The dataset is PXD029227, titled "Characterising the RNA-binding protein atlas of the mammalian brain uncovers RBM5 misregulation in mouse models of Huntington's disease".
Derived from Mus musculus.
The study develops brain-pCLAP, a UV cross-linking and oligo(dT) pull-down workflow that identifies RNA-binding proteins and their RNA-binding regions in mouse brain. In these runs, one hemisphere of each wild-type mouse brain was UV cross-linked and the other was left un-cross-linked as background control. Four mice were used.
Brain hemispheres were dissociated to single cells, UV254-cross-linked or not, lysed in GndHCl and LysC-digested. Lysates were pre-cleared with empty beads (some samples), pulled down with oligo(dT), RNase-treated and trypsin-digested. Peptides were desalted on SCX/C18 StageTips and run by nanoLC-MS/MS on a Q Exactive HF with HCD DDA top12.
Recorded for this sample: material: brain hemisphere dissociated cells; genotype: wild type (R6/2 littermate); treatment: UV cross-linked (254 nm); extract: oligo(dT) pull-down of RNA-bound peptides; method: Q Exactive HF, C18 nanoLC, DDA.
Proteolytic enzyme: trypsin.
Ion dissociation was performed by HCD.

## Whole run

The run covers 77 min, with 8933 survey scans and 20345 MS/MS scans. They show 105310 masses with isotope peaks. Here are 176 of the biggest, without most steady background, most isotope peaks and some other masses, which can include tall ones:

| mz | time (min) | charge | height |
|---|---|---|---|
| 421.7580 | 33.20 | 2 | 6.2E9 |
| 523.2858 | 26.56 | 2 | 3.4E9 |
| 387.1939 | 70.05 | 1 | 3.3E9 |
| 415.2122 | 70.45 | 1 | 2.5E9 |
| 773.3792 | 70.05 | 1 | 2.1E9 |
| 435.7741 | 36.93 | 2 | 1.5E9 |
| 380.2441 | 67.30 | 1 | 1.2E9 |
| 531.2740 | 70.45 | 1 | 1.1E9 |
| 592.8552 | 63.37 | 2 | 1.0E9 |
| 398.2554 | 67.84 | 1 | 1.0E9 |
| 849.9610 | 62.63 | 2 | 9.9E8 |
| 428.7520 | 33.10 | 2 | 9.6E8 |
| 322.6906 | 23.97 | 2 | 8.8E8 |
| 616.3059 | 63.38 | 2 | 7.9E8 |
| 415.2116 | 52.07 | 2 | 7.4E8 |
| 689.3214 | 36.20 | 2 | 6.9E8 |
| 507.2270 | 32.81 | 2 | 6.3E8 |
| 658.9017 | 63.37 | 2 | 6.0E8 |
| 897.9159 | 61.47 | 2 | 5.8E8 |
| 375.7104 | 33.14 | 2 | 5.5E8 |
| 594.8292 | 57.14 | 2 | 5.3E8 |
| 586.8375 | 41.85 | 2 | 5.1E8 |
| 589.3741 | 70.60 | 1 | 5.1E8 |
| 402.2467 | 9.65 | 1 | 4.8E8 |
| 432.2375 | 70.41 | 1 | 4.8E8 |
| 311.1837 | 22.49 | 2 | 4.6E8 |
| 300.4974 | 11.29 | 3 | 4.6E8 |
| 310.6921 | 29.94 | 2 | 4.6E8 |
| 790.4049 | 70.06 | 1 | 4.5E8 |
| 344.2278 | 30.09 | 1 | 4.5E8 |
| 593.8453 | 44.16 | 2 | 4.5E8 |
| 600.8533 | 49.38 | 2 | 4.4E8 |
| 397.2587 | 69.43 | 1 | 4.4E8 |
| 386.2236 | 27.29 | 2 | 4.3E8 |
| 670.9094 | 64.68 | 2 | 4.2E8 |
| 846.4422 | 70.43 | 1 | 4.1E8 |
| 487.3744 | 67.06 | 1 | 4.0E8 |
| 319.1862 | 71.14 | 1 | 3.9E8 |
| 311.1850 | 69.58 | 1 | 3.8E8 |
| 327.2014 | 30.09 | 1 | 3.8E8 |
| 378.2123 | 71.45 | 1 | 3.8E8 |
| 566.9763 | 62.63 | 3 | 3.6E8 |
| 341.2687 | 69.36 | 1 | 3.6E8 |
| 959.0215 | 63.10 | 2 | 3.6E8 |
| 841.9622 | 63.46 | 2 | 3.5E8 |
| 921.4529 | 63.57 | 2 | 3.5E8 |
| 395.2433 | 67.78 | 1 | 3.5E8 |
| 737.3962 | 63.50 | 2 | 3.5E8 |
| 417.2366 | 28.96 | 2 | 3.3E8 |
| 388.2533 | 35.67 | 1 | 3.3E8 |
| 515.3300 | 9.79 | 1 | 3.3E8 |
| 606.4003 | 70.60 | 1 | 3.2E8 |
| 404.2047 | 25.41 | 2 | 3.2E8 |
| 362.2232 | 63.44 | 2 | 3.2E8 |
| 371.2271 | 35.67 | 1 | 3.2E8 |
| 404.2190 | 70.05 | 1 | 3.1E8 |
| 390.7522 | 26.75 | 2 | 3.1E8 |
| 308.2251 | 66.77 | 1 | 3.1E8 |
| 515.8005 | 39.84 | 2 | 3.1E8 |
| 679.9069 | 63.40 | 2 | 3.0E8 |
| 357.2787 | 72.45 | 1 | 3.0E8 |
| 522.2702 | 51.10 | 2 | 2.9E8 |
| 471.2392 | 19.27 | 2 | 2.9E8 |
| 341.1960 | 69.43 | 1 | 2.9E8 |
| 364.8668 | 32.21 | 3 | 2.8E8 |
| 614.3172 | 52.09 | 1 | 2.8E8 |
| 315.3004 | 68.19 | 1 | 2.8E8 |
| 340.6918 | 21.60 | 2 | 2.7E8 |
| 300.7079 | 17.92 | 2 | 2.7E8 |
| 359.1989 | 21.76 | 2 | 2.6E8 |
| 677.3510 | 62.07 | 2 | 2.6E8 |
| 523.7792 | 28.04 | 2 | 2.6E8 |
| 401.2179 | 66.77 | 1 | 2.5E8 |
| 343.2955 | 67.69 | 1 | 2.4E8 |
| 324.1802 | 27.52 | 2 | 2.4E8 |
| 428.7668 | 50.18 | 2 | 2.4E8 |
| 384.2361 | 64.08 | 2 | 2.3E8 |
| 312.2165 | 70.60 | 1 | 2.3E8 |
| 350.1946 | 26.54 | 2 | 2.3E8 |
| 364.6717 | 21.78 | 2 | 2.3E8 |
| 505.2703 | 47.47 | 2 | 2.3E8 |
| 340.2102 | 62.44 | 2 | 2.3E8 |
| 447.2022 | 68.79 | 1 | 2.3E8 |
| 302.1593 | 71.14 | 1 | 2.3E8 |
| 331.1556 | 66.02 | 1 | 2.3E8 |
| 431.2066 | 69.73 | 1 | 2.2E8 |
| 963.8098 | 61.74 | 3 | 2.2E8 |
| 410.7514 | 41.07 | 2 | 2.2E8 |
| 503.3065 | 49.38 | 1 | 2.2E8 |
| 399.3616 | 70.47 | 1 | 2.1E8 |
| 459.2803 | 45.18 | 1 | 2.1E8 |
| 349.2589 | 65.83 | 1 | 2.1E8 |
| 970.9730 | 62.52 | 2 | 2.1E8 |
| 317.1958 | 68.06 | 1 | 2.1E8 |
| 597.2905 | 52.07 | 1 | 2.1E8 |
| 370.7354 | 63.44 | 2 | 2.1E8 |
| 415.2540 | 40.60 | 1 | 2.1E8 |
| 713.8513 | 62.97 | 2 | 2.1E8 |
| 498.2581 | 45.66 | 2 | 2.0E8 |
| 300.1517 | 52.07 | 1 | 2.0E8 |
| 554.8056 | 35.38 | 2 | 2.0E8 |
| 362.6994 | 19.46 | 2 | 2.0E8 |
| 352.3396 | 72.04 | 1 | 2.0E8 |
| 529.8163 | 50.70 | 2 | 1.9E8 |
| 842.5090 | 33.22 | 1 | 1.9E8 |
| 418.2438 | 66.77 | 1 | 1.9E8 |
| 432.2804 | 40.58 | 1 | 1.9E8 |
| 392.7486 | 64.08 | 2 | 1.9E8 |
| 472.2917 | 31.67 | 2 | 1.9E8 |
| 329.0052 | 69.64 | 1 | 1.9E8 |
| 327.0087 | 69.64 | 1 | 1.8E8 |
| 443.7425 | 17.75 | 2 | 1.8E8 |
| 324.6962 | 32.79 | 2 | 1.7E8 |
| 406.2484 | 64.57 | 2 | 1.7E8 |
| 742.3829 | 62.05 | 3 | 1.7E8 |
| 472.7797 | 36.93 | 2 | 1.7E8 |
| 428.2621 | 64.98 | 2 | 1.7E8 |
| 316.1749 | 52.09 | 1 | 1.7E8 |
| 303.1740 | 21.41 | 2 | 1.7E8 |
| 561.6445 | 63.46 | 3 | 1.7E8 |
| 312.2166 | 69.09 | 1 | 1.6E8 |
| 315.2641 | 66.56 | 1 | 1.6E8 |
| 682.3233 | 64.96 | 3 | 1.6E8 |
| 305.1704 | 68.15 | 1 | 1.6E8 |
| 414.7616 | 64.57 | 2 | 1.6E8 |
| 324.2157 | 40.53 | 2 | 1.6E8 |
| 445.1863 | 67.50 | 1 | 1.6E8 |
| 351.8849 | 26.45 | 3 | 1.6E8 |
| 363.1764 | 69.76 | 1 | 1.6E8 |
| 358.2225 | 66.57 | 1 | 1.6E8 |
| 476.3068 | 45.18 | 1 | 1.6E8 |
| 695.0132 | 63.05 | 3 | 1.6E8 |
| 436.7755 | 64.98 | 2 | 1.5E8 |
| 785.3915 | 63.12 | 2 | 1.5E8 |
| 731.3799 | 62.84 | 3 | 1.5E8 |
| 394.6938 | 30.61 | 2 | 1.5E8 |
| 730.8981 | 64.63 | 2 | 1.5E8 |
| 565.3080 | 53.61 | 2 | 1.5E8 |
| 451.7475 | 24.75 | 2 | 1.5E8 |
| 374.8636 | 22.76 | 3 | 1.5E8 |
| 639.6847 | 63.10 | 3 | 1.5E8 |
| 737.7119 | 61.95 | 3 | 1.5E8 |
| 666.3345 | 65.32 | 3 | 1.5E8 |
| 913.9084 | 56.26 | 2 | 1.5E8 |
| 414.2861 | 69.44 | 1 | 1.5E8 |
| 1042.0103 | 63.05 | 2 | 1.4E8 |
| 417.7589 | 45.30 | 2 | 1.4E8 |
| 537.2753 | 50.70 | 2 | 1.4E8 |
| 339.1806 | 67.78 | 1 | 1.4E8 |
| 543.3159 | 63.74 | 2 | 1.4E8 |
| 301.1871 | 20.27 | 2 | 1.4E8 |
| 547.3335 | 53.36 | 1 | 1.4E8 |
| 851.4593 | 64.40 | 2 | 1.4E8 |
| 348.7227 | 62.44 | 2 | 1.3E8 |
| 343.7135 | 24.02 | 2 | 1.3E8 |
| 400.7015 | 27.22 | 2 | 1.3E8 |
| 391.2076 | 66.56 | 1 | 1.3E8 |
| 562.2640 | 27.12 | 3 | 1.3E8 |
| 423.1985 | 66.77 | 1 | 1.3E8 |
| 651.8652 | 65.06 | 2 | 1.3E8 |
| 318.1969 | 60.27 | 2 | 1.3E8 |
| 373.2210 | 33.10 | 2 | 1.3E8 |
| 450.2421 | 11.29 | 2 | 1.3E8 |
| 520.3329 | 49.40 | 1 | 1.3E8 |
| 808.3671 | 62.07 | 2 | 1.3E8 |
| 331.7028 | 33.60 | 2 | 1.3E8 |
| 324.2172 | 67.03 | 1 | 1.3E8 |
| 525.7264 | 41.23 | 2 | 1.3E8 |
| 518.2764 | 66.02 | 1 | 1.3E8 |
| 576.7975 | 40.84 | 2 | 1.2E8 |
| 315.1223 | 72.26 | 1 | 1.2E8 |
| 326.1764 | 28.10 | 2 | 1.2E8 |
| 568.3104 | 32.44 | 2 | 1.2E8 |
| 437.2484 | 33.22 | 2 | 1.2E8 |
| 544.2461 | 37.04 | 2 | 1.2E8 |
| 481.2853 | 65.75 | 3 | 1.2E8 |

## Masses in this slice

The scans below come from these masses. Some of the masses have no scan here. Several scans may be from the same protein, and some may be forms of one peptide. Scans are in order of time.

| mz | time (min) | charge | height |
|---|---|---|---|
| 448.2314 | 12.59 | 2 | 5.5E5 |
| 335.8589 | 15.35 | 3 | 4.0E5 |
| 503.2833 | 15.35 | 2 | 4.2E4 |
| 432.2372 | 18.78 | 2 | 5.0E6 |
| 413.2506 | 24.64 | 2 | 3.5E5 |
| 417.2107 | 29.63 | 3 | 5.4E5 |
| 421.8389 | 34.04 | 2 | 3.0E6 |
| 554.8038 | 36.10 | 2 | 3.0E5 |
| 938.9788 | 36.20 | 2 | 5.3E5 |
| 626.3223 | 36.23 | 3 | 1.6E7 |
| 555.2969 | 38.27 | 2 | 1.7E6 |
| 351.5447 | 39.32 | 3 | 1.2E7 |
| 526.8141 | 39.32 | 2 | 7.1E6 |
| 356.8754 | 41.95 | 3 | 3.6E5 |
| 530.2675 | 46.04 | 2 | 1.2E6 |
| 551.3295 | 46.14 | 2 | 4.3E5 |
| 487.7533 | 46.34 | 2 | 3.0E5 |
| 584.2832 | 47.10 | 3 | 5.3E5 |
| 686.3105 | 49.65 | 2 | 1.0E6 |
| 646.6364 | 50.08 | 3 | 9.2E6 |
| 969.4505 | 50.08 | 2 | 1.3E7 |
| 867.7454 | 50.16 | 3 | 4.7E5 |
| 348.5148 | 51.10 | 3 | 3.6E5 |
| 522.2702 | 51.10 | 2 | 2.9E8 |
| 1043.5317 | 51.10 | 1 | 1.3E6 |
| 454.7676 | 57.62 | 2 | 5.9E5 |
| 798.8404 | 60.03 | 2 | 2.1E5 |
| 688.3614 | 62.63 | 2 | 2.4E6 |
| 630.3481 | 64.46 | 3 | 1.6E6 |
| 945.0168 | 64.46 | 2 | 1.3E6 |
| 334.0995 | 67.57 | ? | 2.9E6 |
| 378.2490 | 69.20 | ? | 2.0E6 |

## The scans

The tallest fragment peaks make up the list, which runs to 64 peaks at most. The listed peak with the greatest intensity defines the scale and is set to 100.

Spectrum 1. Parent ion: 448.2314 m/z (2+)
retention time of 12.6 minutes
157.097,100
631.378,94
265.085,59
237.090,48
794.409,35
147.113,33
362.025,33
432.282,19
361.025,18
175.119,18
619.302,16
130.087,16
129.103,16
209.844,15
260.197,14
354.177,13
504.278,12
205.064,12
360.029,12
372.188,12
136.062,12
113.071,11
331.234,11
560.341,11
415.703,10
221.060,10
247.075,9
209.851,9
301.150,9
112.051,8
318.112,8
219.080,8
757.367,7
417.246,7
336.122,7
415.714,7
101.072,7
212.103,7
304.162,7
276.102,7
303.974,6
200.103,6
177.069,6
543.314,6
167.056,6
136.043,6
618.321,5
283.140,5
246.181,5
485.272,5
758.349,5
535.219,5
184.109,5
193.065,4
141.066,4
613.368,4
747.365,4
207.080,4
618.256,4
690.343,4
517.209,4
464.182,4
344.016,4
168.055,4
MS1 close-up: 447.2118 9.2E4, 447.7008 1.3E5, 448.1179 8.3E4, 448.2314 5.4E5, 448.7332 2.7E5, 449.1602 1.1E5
Proposed peptide: TM(+31.99)AQTAIK (strong, 90%)
Peak labels: {"631.378": "y6", "265.085": "b2", "237.090": "a2", "794.409": "y7", "147.113": "y1", "432.282": "y4", "130.087": "y1-NH3", "129.103": "y1-H2O", "260.197": "y2", "372.188": "internal-AQTA", "331.234": "y3", "560.341": "y5", "247.075": "b2-H2O", "301.150": "internal-AQT", "318.112": "b3-H2O", "336.122": "b3", "101.072": "imm. Q", "200.103": "internal-AQ", "543.314": "y5-NH3", "283.140": "internal-AQT-H2O", "613.368": "y6-H2O", "618.256": "b6-H2O", "464.182": "b4"}

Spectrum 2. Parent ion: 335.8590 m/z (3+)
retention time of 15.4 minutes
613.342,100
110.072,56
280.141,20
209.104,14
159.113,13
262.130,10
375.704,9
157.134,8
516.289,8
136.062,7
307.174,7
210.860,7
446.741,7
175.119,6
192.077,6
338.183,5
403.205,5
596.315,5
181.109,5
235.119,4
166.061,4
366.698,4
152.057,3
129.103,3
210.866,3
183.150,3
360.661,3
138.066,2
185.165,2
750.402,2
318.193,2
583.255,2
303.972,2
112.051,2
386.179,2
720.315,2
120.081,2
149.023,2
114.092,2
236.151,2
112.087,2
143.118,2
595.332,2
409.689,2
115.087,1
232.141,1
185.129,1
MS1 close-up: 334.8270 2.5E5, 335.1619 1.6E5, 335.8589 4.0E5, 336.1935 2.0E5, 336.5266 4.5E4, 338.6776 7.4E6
Proposed peptide: LAAHPLNNR (very strong, 99%)
Peak labels: {"613.342": "y5", "110.072": "imm. H", "280.141": "internal-AAH", "209.104": "internal-AH", "375.704": "y6++", "157.134": "a2", "516.289": "y4", "307.174": "y5++", "446.741": "y8++", "175.119": "y1", "403.205": "y3", "596.315": "y5-NH3", "181.109": "internal-AH-CO", "235.119": "internal-HP", "750.402": "y6", "386.179": "y3-NH3", "112.087": "imm. R-NH3", "185.129": "b2"}

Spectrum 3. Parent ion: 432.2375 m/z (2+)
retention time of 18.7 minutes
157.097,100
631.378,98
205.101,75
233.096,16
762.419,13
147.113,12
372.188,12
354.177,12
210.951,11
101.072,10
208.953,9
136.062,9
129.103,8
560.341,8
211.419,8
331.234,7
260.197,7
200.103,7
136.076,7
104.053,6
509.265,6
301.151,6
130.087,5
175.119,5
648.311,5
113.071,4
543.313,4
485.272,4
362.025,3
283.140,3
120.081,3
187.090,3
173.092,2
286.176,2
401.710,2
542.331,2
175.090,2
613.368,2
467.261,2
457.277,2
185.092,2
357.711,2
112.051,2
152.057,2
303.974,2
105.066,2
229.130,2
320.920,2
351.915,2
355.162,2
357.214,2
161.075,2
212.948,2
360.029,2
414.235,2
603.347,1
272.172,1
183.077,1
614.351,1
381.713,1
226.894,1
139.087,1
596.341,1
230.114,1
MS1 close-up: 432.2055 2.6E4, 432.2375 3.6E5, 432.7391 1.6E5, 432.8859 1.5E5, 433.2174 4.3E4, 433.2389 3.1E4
Against scan 1, the neutral mass is about 31.99 Da lighter. The peaks in common include scan 1's y1, y2, y3, y5 and y6. Moved by the same mass: that scan's b2 to 233.096, y7 to 762.419.
Proposed peptide: TMAQTAIK (very strong, 99%)
Peak labels: {"631.378": "y6", "205.101": "a2", "233.096": "b2", "762.419": "y7", "147.113": "y1", "372.188": "internal-AQTA", "101.072": "imm. Q", "129.103": "y1-H2O", "560.341": "y5", "331.234": "y3", "260.197": "y2", "200.103": "internal-AQ", "104.053": "imm. M", "301.151": "internal-AQT", "130.087": "y1-NH3", "543.313": "y5-NH3", "283.140": "internal-AQT-H2O", "173.092": "internal-TA", "286.176": "internal-TAI", "542.331": "y5-H2O", "613.368": "y6-H2O", "414.235": "internal-QTAI", "614.351": "y6-NH3", "381.713": "y7++", "230.114": "internal-QT"}

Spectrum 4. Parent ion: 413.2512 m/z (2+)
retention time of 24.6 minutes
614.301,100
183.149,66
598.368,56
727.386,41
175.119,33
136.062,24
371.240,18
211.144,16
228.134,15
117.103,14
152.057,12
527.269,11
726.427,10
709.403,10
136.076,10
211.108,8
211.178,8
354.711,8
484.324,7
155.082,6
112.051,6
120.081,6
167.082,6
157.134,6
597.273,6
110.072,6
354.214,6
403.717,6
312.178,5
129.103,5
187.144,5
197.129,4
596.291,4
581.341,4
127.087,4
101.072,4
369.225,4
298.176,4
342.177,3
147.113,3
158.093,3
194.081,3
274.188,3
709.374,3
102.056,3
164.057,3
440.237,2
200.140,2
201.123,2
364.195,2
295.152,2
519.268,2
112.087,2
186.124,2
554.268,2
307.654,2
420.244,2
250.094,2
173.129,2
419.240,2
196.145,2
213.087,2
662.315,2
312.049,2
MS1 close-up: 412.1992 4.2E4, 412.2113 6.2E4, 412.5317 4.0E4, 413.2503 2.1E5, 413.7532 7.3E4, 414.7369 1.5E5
Proposed peptide: VQNLPVR (very strong, 99%)
Peak labels: {"598.368": "y5", "175.119": "y1", "371.240": "y3", "228.134": "b2", "726.427": "y6", "709.403": "y6-NH3", "211.108": "b2-NH3", "484.324": "y4", "354.214": "y3-NH3", "581.341": "y5-NH3", "101.072": "imm. Q", "342.177": "b3", "158.093": "y1-NH3", "274.188": "y2", "200.140": "a2", "112.087": "imm. R-NH3"}

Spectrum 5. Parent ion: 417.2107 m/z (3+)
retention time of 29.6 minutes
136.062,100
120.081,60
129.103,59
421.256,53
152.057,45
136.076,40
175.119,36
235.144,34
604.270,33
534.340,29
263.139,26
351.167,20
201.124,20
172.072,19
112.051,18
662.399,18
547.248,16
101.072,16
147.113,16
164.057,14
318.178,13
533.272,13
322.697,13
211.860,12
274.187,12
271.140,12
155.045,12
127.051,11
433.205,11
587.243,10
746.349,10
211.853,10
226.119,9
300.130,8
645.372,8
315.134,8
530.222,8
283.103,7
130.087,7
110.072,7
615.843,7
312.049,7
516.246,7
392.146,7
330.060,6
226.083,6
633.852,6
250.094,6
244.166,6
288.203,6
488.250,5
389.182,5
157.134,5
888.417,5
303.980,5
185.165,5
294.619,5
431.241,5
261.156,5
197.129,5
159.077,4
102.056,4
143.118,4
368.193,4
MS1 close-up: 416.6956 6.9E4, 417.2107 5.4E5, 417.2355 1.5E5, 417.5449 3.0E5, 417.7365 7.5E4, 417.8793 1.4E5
Proposed peptide: VYVGNLGNN(+0.98)GNK (very strong, 99%)
Peak labels: {"129.103": "y1-H2O", "136.076": "imm. Y", "235.144": "a2", "604.270": "y6", "263.139": "b2", "547.248": "y5", "147.113": "y1", "318.178": "y3", "533.272": "b5", "271.140": "internal-VGN", "433.205": "y4", "587.243": "y6-NH3", "530.222": "y5-NH3", "130.087": "y1-NH3", "516.246": "b5-NH3", "888.417": "y9", "261.156": "y2"}

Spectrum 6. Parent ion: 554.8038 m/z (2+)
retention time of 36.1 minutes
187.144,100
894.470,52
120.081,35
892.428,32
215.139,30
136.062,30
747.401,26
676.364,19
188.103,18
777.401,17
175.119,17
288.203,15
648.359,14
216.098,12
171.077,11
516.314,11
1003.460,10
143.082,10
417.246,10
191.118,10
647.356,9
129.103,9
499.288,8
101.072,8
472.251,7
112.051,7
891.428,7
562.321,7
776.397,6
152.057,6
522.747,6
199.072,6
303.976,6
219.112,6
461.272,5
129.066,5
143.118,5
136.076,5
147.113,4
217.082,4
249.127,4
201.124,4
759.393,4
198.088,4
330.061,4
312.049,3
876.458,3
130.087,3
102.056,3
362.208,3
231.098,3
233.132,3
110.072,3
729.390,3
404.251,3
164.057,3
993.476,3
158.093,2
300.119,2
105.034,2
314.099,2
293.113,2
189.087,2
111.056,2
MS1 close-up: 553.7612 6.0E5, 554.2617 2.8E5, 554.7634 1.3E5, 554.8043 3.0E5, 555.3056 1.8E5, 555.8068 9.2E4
Proposed peptide: TLFANTGGTVK (very strong, 99%)
Peak labels: {"187.144": "a2", "894.470": "y9", "120.081": "imm. F", "215.139": "b2", "747.401": "y8", "676.364": "y7", "191.118": "internal-FA-CO", "129.103": "y1-H2O", "562.321": "y6", "219.112": "internal-FA", "461.272": "y5", "147.113": "y1", "201.124": "internal-TV", "876.458": "y9-H2O", "130.087": "y1-NH3", "362.208": "b3", "729.390": "y8-H2O", "404.251": "y4"}
Probable co-eluting peptide: NTDEMVELR (2+), giving y1 175.119, b2 216.098, y2 288.203, y3 417.246, y4 516.314, y5 647.356, y6 776.397, y7 891.428

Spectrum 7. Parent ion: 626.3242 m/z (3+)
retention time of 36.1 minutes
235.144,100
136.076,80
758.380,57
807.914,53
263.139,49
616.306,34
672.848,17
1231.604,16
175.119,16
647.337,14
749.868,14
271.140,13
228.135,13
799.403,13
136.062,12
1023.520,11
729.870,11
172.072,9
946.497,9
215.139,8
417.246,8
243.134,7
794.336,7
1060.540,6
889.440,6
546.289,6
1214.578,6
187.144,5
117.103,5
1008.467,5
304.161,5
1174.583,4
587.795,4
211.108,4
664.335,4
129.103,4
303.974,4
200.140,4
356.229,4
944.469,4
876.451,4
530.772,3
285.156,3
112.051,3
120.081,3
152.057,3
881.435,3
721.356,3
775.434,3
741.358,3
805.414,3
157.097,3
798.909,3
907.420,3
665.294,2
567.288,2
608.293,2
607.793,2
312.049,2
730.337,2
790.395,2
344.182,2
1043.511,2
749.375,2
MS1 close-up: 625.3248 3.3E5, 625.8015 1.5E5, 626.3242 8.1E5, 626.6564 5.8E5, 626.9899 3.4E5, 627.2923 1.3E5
Against scan 5, this peptide measures about 627.34 Da heavier. Shared peaks include scan 5's b2. Moved by the same mass: scan 5's y4 to 1060.540 (y9 here), y5 to 1174.583 (y10 here), y6 to 1231.604 (y11 here).
Proposed peptide: VYVGNLGNNGNKTELER (very strong, 99%)
Peak labels: {"235.144": "a2", "136.076": "imm. Y", "758.380": "y14++", "807.914": "y15++", "263.139": "b2", "616.306": "y11++", "672.848": "y12++", "1231.604": "y11", "175.119": "y1", "647.337": "y5", "749.868": "y14-NH3++", "271.140": "internal-VGN", "228.135": "internal-NL", "729.870": "y13++", "172.072": "internal-GN", "946.497": "y8", "215.139": "internal-EL-CO", "417.246": "y3", "243.134": "internal-EL", "1060.540": "y9", "889.440": "y16++", "546.289": "y4", "1214.578": "y11-NH3", "304.161": "y2", "1174.583": "y10", "587.795": "y10++", "664.335": "y12-NH3++", "129.103": "internal-VG-CO", "200.140": "internal-NL-CO", "530.772": "y9++", "285.156": "internal-GNL", "721.356": "y13-NH3++", "775.434": "y6", "157.097": "internal-VG", "798.909": "y15-H2O++", "608.293": "y11-NH3++ iso1", "607.793": "y11-NH3++", "344.182": "internal-TEL", "1043.511": "y9-NH3", "749.375": "y14-H2O++"}

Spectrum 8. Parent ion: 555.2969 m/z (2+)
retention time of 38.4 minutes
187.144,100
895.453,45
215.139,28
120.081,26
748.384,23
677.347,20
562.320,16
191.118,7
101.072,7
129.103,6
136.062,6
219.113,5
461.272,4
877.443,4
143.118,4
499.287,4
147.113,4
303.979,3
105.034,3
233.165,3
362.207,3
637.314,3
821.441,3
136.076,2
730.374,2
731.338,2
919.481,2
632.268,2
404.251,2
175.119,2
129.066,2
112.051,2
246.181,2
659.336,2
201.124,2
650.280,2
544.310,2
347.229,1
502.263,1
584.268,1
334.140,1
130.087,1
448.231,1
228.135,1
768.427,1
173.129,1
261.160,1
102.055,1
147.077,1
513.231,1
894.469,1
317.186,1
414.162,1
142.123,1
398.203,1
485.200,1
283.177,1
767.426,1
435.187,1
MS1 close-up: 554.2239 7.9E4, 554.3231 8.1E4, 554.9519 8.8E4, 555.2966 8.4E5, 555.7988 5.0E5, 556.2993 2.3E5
Compared with scan 6, the neutral mass is about 0.99 Da heavier. Shared peaks include scan 6's b2, b3, y1, y4, y5 and y6. Moved by the same mass: that scan's y7 to 677.347, y8 to 748.384, y9 to 895.453.
Proposed peptide: TLFAN(+0.98)TGGTVK (very strong, 99%)
Peak labels: {"187.144": "a2", "895.453": "y9", "215.139": "b2", "120.081": "imm. F", "748.384": "y8", "677.347": "y7", "562.320": "y6", "191.118": "internal-FA-CO", "129.103": "y1-H2O", "219.113": "internal-FA", "461.272": "y5", "877.443": "y9-H2O", "147.113": "y1", "233.165": "internal-LF-CO", "362.207": "b3", "730.374": "y8-H2O", "404.251": "y4", "246.181": "y2", "659.336": "y7-H2O", "201.124": "internal-TV", "544.310": "y6-H2O", "347.229": "y3", "334.140": "internal-FAN(+0.98)", "130.087": "y1-NH3", "448.231": "y9++", "173.129": "internal-TV-CO", "261.160": "internal-LF", "435.187": "internal-FAN(+0.98)T"}

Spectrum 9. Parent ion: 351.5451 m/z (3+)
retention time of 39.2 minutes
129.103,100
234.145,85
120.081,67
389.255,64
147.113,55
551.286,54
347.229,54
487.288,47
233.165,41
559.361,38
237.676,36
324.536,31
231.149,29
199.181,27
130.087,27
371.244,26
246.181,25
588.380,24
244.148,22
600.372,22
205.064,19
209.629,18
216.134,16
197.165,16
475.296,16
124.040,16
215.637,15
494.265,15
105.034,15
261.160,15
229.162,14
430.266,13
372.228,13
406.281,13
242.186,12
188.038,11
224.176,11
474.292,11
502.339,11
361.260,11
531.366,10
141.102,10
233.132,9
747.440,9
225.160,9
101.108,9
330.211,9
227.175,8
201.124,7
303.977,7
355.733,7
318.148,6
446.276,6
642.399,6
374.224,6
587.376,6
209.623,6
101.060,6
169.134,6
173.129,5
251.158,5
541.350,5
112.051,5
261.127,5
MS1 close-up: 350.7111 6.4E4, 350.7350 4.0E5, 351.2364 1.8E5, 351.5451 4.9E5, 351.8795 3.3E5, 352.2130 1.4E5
Proposed peptide: KLFIGM(+15.99)ISK (very strong, 99%)
Peak labels: {"129.103": "y1-H2O", "234.145": "y2", "120.081": "imm. F", "389.255": "b3", "147.113": "y1", "551.286": "y5", "347.229": "y3", "487.288": "y5-CH4SO", "233.165": "internal-LF-CO", "559.361": "b5", "130.087": "y1-NH3", "371.244": "b3-H2O", "600.372": "y6-CH4SO", "205.064": "internal-GM(+15.99)", "216.134": "y2-H2O", "494.265": "y4", "261.160": "internal-LF", "430.266": "y4-CH4SO", "372.228": "b3-NH3", "242.186": "b2", "224.176": "b2-H2O", "502.339": "b4", "361.260": "a3", "531.366": "a5", "233.132": "internal-M(+15.99)I-CO", "747.440": "y7-CH4SO", "225.160": "b2-NH3", "101.108": "a1", "330.211": "parent-CH4SO+++", "201.124": "internal-IS", "318.148": "internal-IGM(+15.99)", "642.399": "b6-CH4SO", "173.129": "internal-IS-CO", "541.350": "b5-H2O", "261.127": "internal-M(+15.99)I"}

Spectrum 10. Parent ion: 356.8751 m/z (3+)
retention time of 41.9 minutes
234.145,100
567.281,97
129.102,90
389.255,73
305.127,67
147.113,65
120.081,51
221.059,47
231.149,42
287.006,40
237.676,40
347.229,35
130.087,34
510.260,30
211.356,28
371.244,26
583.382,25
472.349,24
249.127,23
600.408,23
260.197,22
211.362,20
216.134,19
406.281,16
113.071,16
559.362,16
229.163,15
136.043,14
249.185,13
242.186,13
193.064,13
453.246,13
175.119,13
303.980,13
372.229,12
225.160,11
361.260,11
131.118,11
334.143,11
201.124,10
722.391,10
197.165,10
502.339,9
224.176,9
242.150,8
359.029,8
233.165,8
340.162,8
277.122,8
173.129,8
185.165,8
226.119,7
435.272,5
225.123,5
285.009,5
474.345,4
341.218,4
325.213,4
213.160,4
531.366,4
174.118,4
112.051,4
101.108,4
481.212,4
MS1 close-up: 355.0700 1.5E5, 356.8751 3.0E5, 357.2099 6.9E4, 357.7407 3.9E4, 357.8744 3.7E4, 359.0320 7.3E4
Relative to scan 9, the neutral mass is about 15.99 Da heavier. Shared peaks include that scan's b2, b3, b4, b5, y1, y2 and y3. Shifted by that mass: that scan's y4 to 510.260, y5 to 567.281.
Proposed peptide: KLFIGM(+31.99)ISK (strong, 90%)
Peak labels: {"234.145": "y2", "567.281": "y5", "129.102": "y1-H2O", "389.255": "b3", "147.113": "y1", "120.081": "imm. F", "221.059": "internal-GM(+31.99)", "347.229": "y3", "130.087": "y1-NH3", "510.260": "y4", "371.244": "b3-H2O", "249.127": "internal-M(+31.99)I-CO", "216.134": "y2-H2O", "559.362": "b5", "242.186": "b2", "193.064": "internal-GM(+31.99)-CO", "453.246": "b8-NH3++", "372.229": "b3-NH3", "225.160": "b2-NH3", "361.260": "a3", "334.143": "internal-IGM(+31.99)", "201.124": "internal-IS", "722.391": "b6", "502.339": "b4", "224.176": "b2-H2O", "277.122": "internal-M(+31.99)I", "173.129": "internal-IS-CO", "474.345": "a4", "531.366": "a5", "174.118": "y3++", "101.108": "a1", "481.212": "internal-FIGM(+31.99)"}

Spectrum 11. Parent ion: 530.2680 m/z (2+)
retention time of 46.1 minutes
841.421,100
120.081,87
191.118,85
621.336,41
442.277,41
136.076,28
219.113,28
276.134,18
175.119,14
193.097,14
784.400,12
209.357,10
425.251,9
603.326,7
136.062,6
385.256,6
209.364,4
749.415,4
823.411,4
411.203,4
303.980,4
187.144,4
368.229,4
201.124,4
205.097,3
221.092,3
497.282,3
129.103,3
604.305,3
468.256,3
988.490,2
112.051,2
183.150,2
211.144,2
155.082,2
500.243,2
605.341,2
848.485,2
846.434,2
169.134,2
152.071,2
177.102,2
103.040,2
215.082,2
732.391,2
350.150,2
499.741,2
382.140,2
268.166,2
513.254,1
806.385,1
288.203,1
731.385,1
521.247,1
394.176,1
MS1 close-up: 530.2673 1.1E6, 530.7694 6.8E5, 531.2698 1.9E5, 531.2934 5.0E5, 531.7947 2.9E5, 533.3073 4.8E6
Proposed peptide: not identified

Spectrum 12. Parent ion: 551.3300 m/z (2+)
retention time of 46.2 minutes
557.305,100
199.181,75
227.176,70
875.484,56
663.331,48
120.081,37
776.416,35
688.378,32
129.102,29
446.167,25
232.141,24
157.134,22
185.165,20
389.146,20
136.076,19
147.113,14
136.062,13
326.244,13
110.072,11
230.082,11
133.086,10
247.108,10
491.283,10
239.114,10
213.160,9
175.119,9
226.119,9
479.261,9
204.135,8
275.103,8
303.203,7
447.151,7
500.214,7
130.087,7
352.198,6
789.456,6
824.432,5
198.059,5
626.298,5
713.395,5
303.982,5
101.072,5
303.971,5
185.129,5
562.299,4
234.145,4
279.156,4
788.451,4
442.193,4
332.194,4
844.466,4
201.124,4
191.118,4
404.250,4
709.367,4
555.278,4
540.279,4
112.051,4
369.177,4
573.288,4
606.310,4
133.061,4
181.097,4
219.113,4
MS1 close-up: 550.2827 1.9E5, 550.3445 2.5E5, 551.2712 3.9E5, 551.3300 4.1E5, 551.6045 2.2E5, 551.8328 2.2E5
Proposed peptide: LIVIGDSTVGK (very strong, 99%)
Peak labels: {"199.181": "a2", "227.176": "b2", "875.484": "y9", "663.331": "y7", "776.416": "y8", "129.102": "y1-H2O", "147.113": "y1", "326.244": "b3", "491.283": "y5", "204.135": "y2", "303.203": "y3", "130.087": "y1-NH3", "404.250": "y4", "606.310": "y6"}

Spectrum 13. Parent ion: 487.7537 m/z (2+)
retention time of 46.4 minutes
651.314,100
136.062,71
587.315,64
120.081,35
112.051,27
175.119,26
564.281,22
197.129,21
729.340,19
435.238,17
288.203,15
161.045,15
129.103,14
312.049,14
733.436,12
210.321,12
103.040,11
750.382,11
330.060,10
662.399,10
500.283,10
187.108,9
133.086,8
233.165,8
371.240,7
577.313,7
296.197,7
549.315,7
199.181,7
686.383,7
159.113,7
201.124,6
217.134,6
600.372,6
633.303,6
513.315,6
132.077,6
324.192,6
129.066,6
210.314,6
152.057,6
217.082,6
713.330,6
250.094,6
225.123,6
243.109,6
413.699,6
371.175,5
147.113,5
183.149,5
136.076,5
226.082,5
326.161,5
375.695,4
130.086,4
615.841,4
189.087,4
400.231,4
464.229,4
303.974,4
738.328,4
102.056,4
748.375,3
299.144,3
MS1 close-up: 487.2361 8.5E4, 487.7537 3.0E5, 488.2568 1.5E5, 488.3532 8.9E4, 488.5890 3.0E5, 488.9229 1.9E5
Proposed peptide: (-17.03)-QIVSEM(+15.99)LR (very strong, 99%)
Peak labels: {"651.314": "y5", "587.315": "y5-CH4SO", "175.119": "y1", "564.281": "y4", "197.129": "a2", "435.238": "y3", "288.203": "y2", "750.382": "y6", "500.283": "y4-CH4SO", "371.240": "y3-CH4SO", "296.197": "a3", "686.383": "y6-CH4SO", "633.303": "y5-H2O", "324.192": "b3", "225.123": "b2", "326.161": "y5++", "375.695": "y6++", "102.056": "imm. E"}

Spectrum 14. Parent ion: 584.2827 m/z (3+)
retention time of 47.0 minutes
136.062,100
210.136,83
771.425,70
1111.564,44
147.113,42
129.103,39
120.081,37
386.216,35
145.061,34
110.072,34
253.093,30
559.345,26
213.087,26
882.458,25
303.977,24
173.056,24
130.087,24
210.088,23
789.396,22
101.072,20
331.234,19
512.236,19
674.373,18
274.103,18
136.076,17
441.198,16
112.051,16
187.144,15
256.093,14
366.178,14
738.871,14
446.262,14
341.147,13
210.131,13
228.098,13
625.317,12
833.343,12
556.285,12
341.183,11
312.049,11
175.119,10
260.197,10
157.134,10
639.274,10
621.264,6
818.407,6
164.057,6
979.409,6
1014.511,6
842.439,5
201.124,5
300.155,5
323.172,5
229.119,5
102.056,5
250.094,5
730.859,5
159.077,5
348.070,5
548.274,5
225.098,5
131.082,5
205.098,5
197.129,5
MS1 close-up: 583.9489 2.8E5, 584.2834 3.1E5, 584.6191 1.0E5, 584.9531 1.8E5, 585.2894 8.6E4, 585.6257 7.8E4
Proposed peptide: N(+0.98)GTLDHPDQPDLDAIK via the M+1 peak (strong, 90%)
Peak labels: {"771.425": "y7", "1111.564": "y10", "147.113": "y1", "129.103": "y1-H2O", "386.216": "y7++", "145.061": "a2", "110.072": "imm. H", "253.093": "internal-DH", "559.345": "y5", "213.087": "internal-PD", "882.458": "y8-NH3", "173.056": "b2", "130.087": "y1-NH3", "789.396": "y14++", "101.072": "imm. Q", "331.234": "y3", "512.236": "internal-PDLDA", "674.373": "y6", "274.103": "b3", "441.198": "internal-PDLD", "256.093": "b3-H2O", "366.178": "internal-LDH", "738.871": "y13++", "446.262": "y4", "341.147": "internal-PDQ", "625.317": "internal-PDLDAI", "833.343": "b8-H2O", "556.285": "y10++", "260.197": "y2", "639.274": "b6", "621.264": "b6-H2O", "979.409": "b9", "1014.511": "y9", "201.124": "internal-LD-CO", "300.155": "internal-LDA", "229.119": "internal-LD", "159.077": "internal-GT", "225.098": "internal-DH-CO", "131.082": "internal-GT-CO"}

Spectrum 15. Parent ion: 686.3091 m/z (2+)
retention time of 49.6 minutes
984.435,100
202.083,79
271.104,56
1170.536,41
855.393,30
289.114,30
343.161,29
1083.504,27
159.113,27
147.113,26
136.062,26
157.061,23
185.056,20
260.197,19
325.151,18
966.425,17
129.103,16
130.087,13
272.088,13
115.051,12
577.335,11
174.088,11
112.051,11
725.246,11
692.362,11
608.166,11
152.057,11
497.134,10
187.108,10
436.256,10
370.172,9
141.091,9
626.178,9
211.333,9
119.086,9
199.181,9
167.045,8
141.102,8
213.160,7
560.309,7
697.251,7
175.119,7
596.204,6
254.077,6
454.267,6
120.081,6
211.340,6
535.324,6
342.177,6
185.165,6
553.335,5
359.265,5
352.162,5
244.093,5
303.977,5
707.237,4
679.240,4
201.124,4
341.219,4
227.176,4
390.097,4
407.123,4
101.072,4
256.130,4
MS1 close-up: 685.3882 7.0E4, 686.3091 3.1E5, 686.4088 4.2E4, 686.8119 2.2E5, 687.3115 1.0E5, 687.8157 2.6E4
Proposed peptide: unidentified

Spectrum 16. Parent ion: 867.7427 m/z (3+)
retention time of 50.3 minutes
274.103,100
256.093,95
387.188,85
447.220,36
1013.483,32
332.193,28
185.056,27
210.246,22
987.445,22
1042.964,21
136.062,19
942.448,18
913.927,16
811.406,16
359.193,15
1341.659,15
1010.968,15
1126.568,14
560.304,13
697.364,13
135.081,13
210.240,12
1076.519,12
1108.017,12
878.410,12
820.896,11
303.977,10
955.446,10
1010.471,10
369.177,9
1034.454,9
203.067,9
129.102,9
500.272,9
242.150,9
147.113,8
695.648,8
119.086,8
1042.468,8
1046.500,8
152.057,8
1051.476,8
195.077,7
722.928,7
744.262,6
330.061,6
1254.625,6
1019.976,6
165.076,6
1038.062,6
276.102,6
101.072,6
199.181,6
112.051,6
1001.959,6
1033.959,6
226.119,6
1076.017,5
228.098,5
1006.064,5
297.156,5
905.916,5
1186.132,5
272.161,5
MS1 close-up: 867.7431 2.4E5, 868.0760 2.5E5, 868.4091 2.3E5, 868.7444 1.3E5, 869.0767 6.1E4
Proposed peptide: DSALIQM(+15.99)ADGNQSQLAMNHLN(+0.98)GQK (very strong, 99%)
Peak labels: {"274.103": "b3", "256.093": "b3-H2O", "387.188": "b4", "447.220": "y4", "1013.483": "y9", "332.193": "y3", "185.056": "b2-H2O", "987.445": "y18++", "1042.964": "y19-NH3++", "942.448": "y8", "913.927": "y17++", "811.406": "y7", "359.193": "a4", "1341.659": "y12", "1126.568": "y10", "560.304": "y5", "697.364": "y6", "1076.519": "y20-CH4SO++ iso1", "1108.017": "y20++", "878.410": "y16++", "820.896": "y15++", "955.446": "y18-CH4SO++", "369.177": "b4-H2O", "203.067": "b2", "129.102": "y1-H2O", "500.272": "b5", "242.150": "internal-IQ", "147.113": "y1", "1042.468": "y19-H2O++", "1051.476": "y19++", "1254.625": "y11", "276.102": "internal-QM(+15.99)", "101.072": "imm. Q", "1076.017": "y20-CH4SO++", "272.161": "internal-SAL"}

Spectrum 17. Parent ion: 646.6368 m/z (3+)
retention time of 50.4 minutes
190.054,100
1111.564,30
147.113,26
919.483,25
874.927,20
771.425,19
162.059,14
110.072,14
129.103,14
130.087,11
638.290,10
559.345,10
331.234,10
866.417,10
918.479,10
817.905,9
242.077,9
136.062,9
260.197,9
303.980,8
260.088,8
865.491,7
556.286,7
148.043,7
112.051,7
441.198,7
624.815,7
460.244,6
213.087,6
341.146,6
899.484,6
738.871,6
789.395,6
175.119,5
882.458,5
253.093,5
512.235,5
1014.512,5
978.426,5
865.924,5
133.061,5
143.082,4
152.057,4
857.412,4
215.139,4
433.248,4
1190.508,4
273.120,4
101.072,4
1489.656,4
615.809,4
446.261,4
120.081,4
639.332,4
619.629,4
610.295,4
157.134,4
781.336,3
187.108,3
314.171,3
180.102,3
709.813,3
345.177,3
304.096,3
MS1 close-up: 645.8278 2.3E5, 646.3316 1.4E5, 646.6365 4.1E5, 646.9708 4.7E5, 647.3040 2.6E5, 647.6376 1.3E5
Proposed peptide: (+42.01)-M(+15.99)NGTLDHPDQPDLDAIK (very strong, 99%)
Peak labels: {"190.054": "b1", "1111.564": "y10", "147.113": "y1", "874.927": "y16++", "771.425": "y7", "162.059": "a1", "110.072": "imm. H", "129.103": "y1-H2O", "130.087": "y1-NH3", "559.345": "y5", "331.234": "y3", "866.417": "y16-NH3++", "817.905": "y15++", "260.197": "y2", "556.286": "y10++", "441.198": "internal-PDLD", "624.815": "y11++", "213.087": "internal-PD", "341.146": "internal-PDQ", "899.484": "y8", "738.871": "y13++", "789.395": "y14++", "882.458": "y8-NH3", "253.093": "internal-DH", "512.235": "internal-PDLDA", "1014.512": "y9", "865.924": "y16-H2O++", "215.139": "internal-TL", "273.120": "internal-NGT", "101.072": "imm. Q", "615.809": "y11-H2O++", "446.261": "y4", "304.096": "b2"}

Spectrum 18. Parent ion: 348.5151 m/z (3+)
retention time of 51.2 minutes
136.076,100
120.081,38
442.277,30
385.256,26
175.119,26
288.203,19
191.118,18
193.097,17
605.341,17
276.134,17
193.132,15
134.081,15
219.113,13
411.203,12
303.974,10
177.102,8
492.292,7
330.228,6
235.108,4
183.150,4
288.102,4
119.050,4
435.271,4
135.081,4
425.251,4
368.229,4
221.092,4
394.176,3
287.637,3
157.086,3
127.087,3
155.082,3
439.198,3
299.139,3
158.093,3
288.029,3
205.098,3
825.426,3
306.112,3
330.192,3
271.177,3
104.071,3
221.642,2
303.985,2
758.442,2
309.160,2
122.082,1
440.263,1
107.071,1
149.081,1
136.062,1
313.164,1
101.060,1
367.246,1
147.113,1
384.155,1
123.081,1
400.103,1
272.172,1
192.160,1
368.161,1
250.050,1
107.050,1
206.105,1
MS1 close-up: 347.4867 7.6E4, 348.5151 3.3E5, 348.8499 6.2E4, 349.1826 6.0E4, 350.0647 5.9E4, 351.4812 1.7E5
Proposed peptide: AFGYYGPLR (very strong, 99%)
Peak labels: {"136.076": "imm. Y", "120.081": "imm. F", "442.277": "y4", "385.256": "y3", "175.119": "y1", "288.203": "y2", "191.118": "a2", "193.097": "internal-GY-CO", "605.341": "y5", "276.134": "b3", "193.132": "y3++", "219.113": "b2", "411.203": "a4", "177.102": "internal-FG-CO", "425.251": "y4-NH3", "368.229": "y3-NH3", "221.092": "internal-GY", "127.087": "internal-GP-CO", "155.082": "internal-GP", "439.198": "b4", "158.093": "y1-NH3", "205.098": "internal-FG", "825.426": "y7", "271.177": "y2-NH3", "221.642": "y4++", "367.246": "y3-H2O", "384.155": "internal-GYY", "368.161": "internal-FGY"}

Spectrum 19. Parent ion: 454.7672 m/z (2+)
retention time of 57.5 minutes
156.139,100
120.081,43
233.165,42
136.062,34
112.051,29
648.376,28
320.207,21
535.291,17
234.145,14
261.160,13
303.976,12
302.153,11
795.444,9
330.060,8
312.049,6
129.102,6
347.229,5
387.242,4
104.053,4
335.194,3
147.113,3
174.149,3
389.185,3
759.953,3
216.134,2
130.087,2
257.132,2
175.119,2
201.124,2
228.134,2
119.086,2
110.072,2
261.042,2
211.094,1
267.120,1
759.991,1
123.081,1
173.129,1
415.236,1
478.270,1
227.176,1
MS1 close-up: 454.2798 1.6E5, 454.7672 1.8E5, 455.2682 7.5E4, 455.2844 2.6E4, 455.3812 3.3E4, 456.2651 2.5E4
Against scan 9, this peptide measures about 144.09 Da lighter. Recurring here: scan 9's y1, y2 and y3.
Proposed peptide: LFIGMISK (very strong, 99%)
Peak labels: {"120.081": "imm. F", "233.165": "a2", "648.376": "y6", "535.291": "y5", "234.145": "y2", "261.160": "b2", "302.153": "internal-IGM", "795.444": "y7", "129.102": "y1-H2O", "347.229": "y3", "104.053": "imm. M", "147.113": "y1", "389.185": "internal-GMIS", "216.134": "y2-H2O", "130.087": "y1-NH3", "201.124": "internal-IS", "173.129": "internal-IS-CO", "415.236": "internal-IGMI", "478.270": "y4"}

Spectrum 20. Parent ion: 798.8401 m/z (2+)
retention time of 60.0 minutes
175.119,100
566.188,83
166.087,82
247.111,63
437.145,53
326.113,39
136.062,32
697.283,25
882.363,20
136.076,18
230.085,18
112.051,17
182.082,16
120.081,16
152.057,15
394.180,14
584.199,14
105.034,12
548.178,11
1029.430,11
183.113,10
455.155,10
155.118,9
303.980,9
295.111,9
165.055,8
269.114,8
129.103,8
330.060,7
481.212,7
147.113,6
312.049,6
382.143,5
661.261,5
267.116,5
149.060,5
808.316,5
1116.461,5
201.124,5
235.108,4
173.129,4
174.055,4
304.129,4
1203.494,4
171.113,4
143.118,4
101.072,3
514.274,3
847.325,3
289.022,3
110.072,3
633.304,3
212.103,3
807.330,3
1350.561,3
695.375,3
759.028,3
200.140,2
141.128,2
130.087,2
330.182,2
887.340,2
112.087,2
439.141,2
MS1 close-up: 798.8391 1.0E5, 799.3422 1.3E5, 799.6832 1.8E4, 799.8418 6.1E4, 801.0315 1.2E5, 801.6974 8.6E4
Proposed peptide: VM(+15.99)FSSFGQIEEC(+47.98)R (strong, 90%)
Peak labels: {"175.119": "y1", "566.188": "y4-H2O", "247.111": "b2", "437.145": "y3-H2O", "326.113": "y2", "697.283": "y5", "882.363": "y7", "120.081": "imm. F", "394.180": "b3", "584.199": "y4", "1029.430": "y8", "183.113": "b2-CH4SO", "455.155": "y3", "295.111": "internal-M(+15.99)F", "481.212": "b4", "382.143": "internal-M(+15.99)FS", "267.116": "internal-M(+15.99)F-CO", "808.316": "y6-NH3", "1116.461": "y9", "235.108": "internal-FS", "1203.494": "y10", "101.072": "imm. Q", "807.330": "y6-H2O", "1350.561": "y11", "330.182": "b3-CH4SO", "112.087": "imm. R-NH3"}

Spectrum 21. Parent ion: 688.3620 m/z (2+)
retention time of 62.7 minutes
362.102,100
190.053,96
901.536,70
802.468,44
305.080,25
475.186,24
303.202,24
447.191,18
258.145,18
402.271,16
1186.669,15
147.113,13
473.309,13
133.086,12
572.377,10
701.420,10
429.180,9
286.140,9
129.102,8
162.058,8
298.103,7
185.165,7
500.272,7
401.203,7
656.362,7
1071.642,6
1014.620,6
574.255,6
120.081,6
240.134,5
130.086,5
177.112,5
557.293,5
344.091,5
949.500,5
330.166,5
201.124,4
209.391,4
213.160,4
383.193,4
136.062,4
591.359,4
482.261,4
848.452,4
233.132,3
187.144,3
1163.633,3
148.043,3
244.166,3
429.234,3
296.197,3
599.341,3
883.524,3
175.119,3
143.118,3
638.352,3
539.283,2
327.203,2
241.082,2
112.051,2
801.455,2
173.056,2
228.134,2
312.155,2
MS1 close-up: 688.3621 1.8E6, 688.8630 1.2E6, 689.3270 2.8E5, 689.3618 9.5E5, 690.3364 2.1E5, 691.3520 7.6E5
Proposed peptide: (+42.01)-M(+15.99)DGIVTEVAVGVK (very strong, 99%)
Peak labels: {"362.102": "b3", "190.053": "b1", "901.536": "y9", "802.468": "y8", "305.080": "b2", "475.186": "b4", "303.202": "y3", "447.191": "a4", "402.271": "y4", "1186.669": "y12", "147.113": "y1", "473.309": "y5", "572.377": "y6", "701.420": "y7", "286.140": "internal-DGI", "129.102": "y1-H2O", "162.058": "a1", "298.103": "b3-CH4SO", "185.165": "internal-IV-CO", "401.203": "internal-TEVA", "656.362": "parent-CH4SO++", "1071.642": "y11", "1014.620": "y10", "574.255": "b5", "130.086": "y1-NH3", "344.091": "b3-H2O", "330.166": "internal-VTE", "201.124": "internal-VT", "213.160": "internal-IV", "429.234": "internal-VTEV", "883.524": "y9-H2O", "327.203": "internal-VAVG", "241.082": "b2-CH4SO", "173.056": "internal-DG", "228.134": "internal-AVG", "312.155": "internal-VTE-H2O"}

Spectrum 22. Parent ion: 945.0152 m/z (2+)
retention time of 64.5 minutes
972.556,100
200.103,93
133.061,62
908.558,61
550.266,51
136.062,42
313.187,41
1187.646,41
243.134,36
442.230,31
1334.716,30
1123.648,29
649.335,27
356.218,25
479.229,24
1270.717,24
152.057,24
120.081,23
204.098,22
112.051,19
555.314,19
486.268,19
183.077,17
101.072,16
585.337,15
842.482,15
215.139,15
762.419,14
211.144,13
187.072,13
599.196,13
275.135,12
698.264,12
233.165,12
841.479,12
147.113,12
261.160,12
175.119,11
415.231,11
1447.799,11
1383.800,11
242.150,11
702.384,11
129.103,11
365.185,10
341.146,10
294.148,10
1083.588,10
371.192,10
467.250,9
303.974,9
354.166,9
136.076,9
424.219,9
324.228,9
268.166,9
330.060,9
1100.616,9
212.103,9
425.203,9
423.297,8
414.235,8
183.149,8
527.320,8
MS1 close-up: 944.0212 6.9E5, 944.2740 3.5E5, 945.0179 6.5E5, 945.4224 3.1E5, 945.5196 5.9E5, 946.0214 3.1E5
Proposed peptide: AQLELFSQPLLVANAM(+15.99)K (very strong, 99%)
Peak labels: {"972.556": "y9", "200.103": "b2", "908.558": "y9-CH4SO", "550.266": "y5", "313.187": "b3", "1187.646": "y11", "243.134": "internal-LE", "442.230": "b4", "1334.716": "y12", "1123.648": "y11-CH4SO", "649.335": "y6", "356.218": "internal-LEL", "479.229": "y4", "1270.717": "y12-CH4SO", "120.081": "imm. F", "555.314": "b5", "486.268": "y5-CH4SO", "183.077": "b2-NH3", "101.072": "imm. Q", "585.337": "y6-CH4SO", "215.139": "internal-LE-CO", "762.419": "y7", "211.144": "internal-PL", "233.165": "internal-LF-CO", "147.113": "y1", "261.160": "internal-LF", "415.231": "y4-CH4SO", "1447.799": "y13", "1383.800": "y13-CH4SO", "242.150": "internal-QL", "702.384": "b6", "129.103": "y1-H2O", "365.185": "y3", "294.148": "y2", "1083.588": "y10-NH3", "371.192": "internal-QLE", "424.219": "b4-H2O", "324.228": "internal-PLL", "1100.616": "y10", "425.203": "b4-NH3", "423.297": "internal-PLLV", "414.235": "a4", "183.149": "internal-PL-CO", "527.320": "a5"}

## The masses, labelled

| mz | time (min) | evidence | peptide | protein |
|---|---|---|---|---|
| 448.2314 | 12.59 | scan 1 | TM(+31.99)AQTAIK | Celf1 |
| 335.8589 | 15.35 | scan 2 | LAAHPLNNR | Dmxl2 |
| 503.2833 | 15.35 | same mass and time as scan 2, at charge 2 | LAAHPLNNR | Dmxl2 |
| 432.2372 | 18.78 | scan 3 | TMAQTAIK | Celf1 |
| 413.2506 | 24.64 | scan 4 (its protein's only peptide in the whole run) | VQNLPVR | Spen (rests on one peptide) |
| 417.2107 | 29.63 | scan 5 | VYVGNLGNN(+0.98)GNK | Srsf3 |
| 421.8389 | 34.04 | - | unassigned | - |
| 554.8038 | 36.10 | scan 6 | TLFANTGGTVK | Ptbp2 |
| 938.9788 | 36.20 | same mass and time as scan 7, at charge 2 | VYVGNLGNNGNKTELER | Srsf3 |
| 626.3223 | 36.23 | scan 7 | VYVGNLGNNGNKTELER | Srsf3 |
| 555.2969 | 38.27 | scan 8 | TLFAN(+0.98)TGGTVK | Ptbp2 |
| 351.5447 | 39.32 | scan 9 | KLFIGM(+15.99)ISK | Celf1 |
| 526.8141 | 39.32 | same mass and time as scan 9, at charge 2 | KLFIGM(+15.99)ISK | Celf1 |
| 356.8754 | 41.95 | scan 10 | KLFIGM(+31.99)ISK | Celf1 |
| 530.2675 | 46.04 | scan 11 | unassigned | - |
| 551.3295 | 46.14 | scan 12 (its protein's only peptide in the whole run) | LIVIGDSTVGK | Rab39a (or a close relative) (rests on one peptide) |
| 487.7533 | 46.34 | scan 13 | (-17.03)-QIVSEM(+15.99)LR | Ap2a1 |
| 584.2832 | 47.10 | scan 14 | N(+0.98)GTLDHPDQPDLDAIK via the M+1 peak | Celf1 |
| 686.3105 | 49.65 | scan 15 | unassigned | - |
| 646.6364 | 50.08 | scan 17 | (+42.01)-M(+15.99)NGTLDHPDQPDLDAIK | Celf1 |
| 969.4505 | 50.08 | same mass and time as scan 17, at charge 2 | (+42.01)-M(+15.99)NGTLDHPDQPDLDAIK | Celf1 |
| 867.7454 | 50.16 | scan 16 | DSALIQM(+15.99)ADGNQSQLAMNHLN(+0.98)GQK | Ptbp2 |
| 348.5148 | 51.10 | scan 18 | AFGYYGPLR | Srsf3 |
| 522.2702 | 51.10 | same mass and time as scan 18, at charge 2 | AFGYYGPLR | Srsf3 |
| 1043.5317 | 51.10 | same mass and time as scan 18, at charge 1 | AFGYYGPLR | Srsf3 |
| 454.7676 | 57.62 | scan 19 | LFIGMISK | Celf1 |
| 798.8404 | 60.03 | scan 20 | VM(+15.99)FSSFGQIEEC(+47.98)R | Celf1 |
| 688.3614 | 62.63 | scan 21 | (+42.01)-M(+15.99)DGIVTEVAVGVK | Ptbp2 |
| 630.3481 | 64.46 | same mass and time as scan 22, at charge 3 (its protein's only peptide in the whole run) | AQLELFSQPLLVANAM(+15.99)K | Hycc2 (rests on one peptide) |
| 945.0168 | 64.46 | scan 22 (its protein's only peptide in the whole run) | AQLELFSQPLLVANAM(+15.99)K | Hycc2 (rests on one peptide) |
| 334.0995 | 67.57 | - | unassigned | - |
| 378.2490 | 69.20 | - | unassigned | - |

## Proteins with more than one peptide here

- Scans 1, 3, 9, 10, 14, 17, 19 and 20: 6 peptides of CUGBP Elav-like family member 1 (Celf1, P28659). These scans cover residues 1-17, 109-117, 126-138 and 159-166 of its 486 residues.
- Scans 5, 7 and 18: 3 peptides of Serine/arginine-rich splicing factor 3 (Srsf3, P84104). These scans cover residues 12-37 of its 164 residues.
- Scans 6, 8, 16 and 21: 3 peptides of Polypyrimidine tract-binding protein 2 (Ptbp2, Q91Z31). These scans cover residues 1-13, 376-399 and 473-483 of its 531 residues.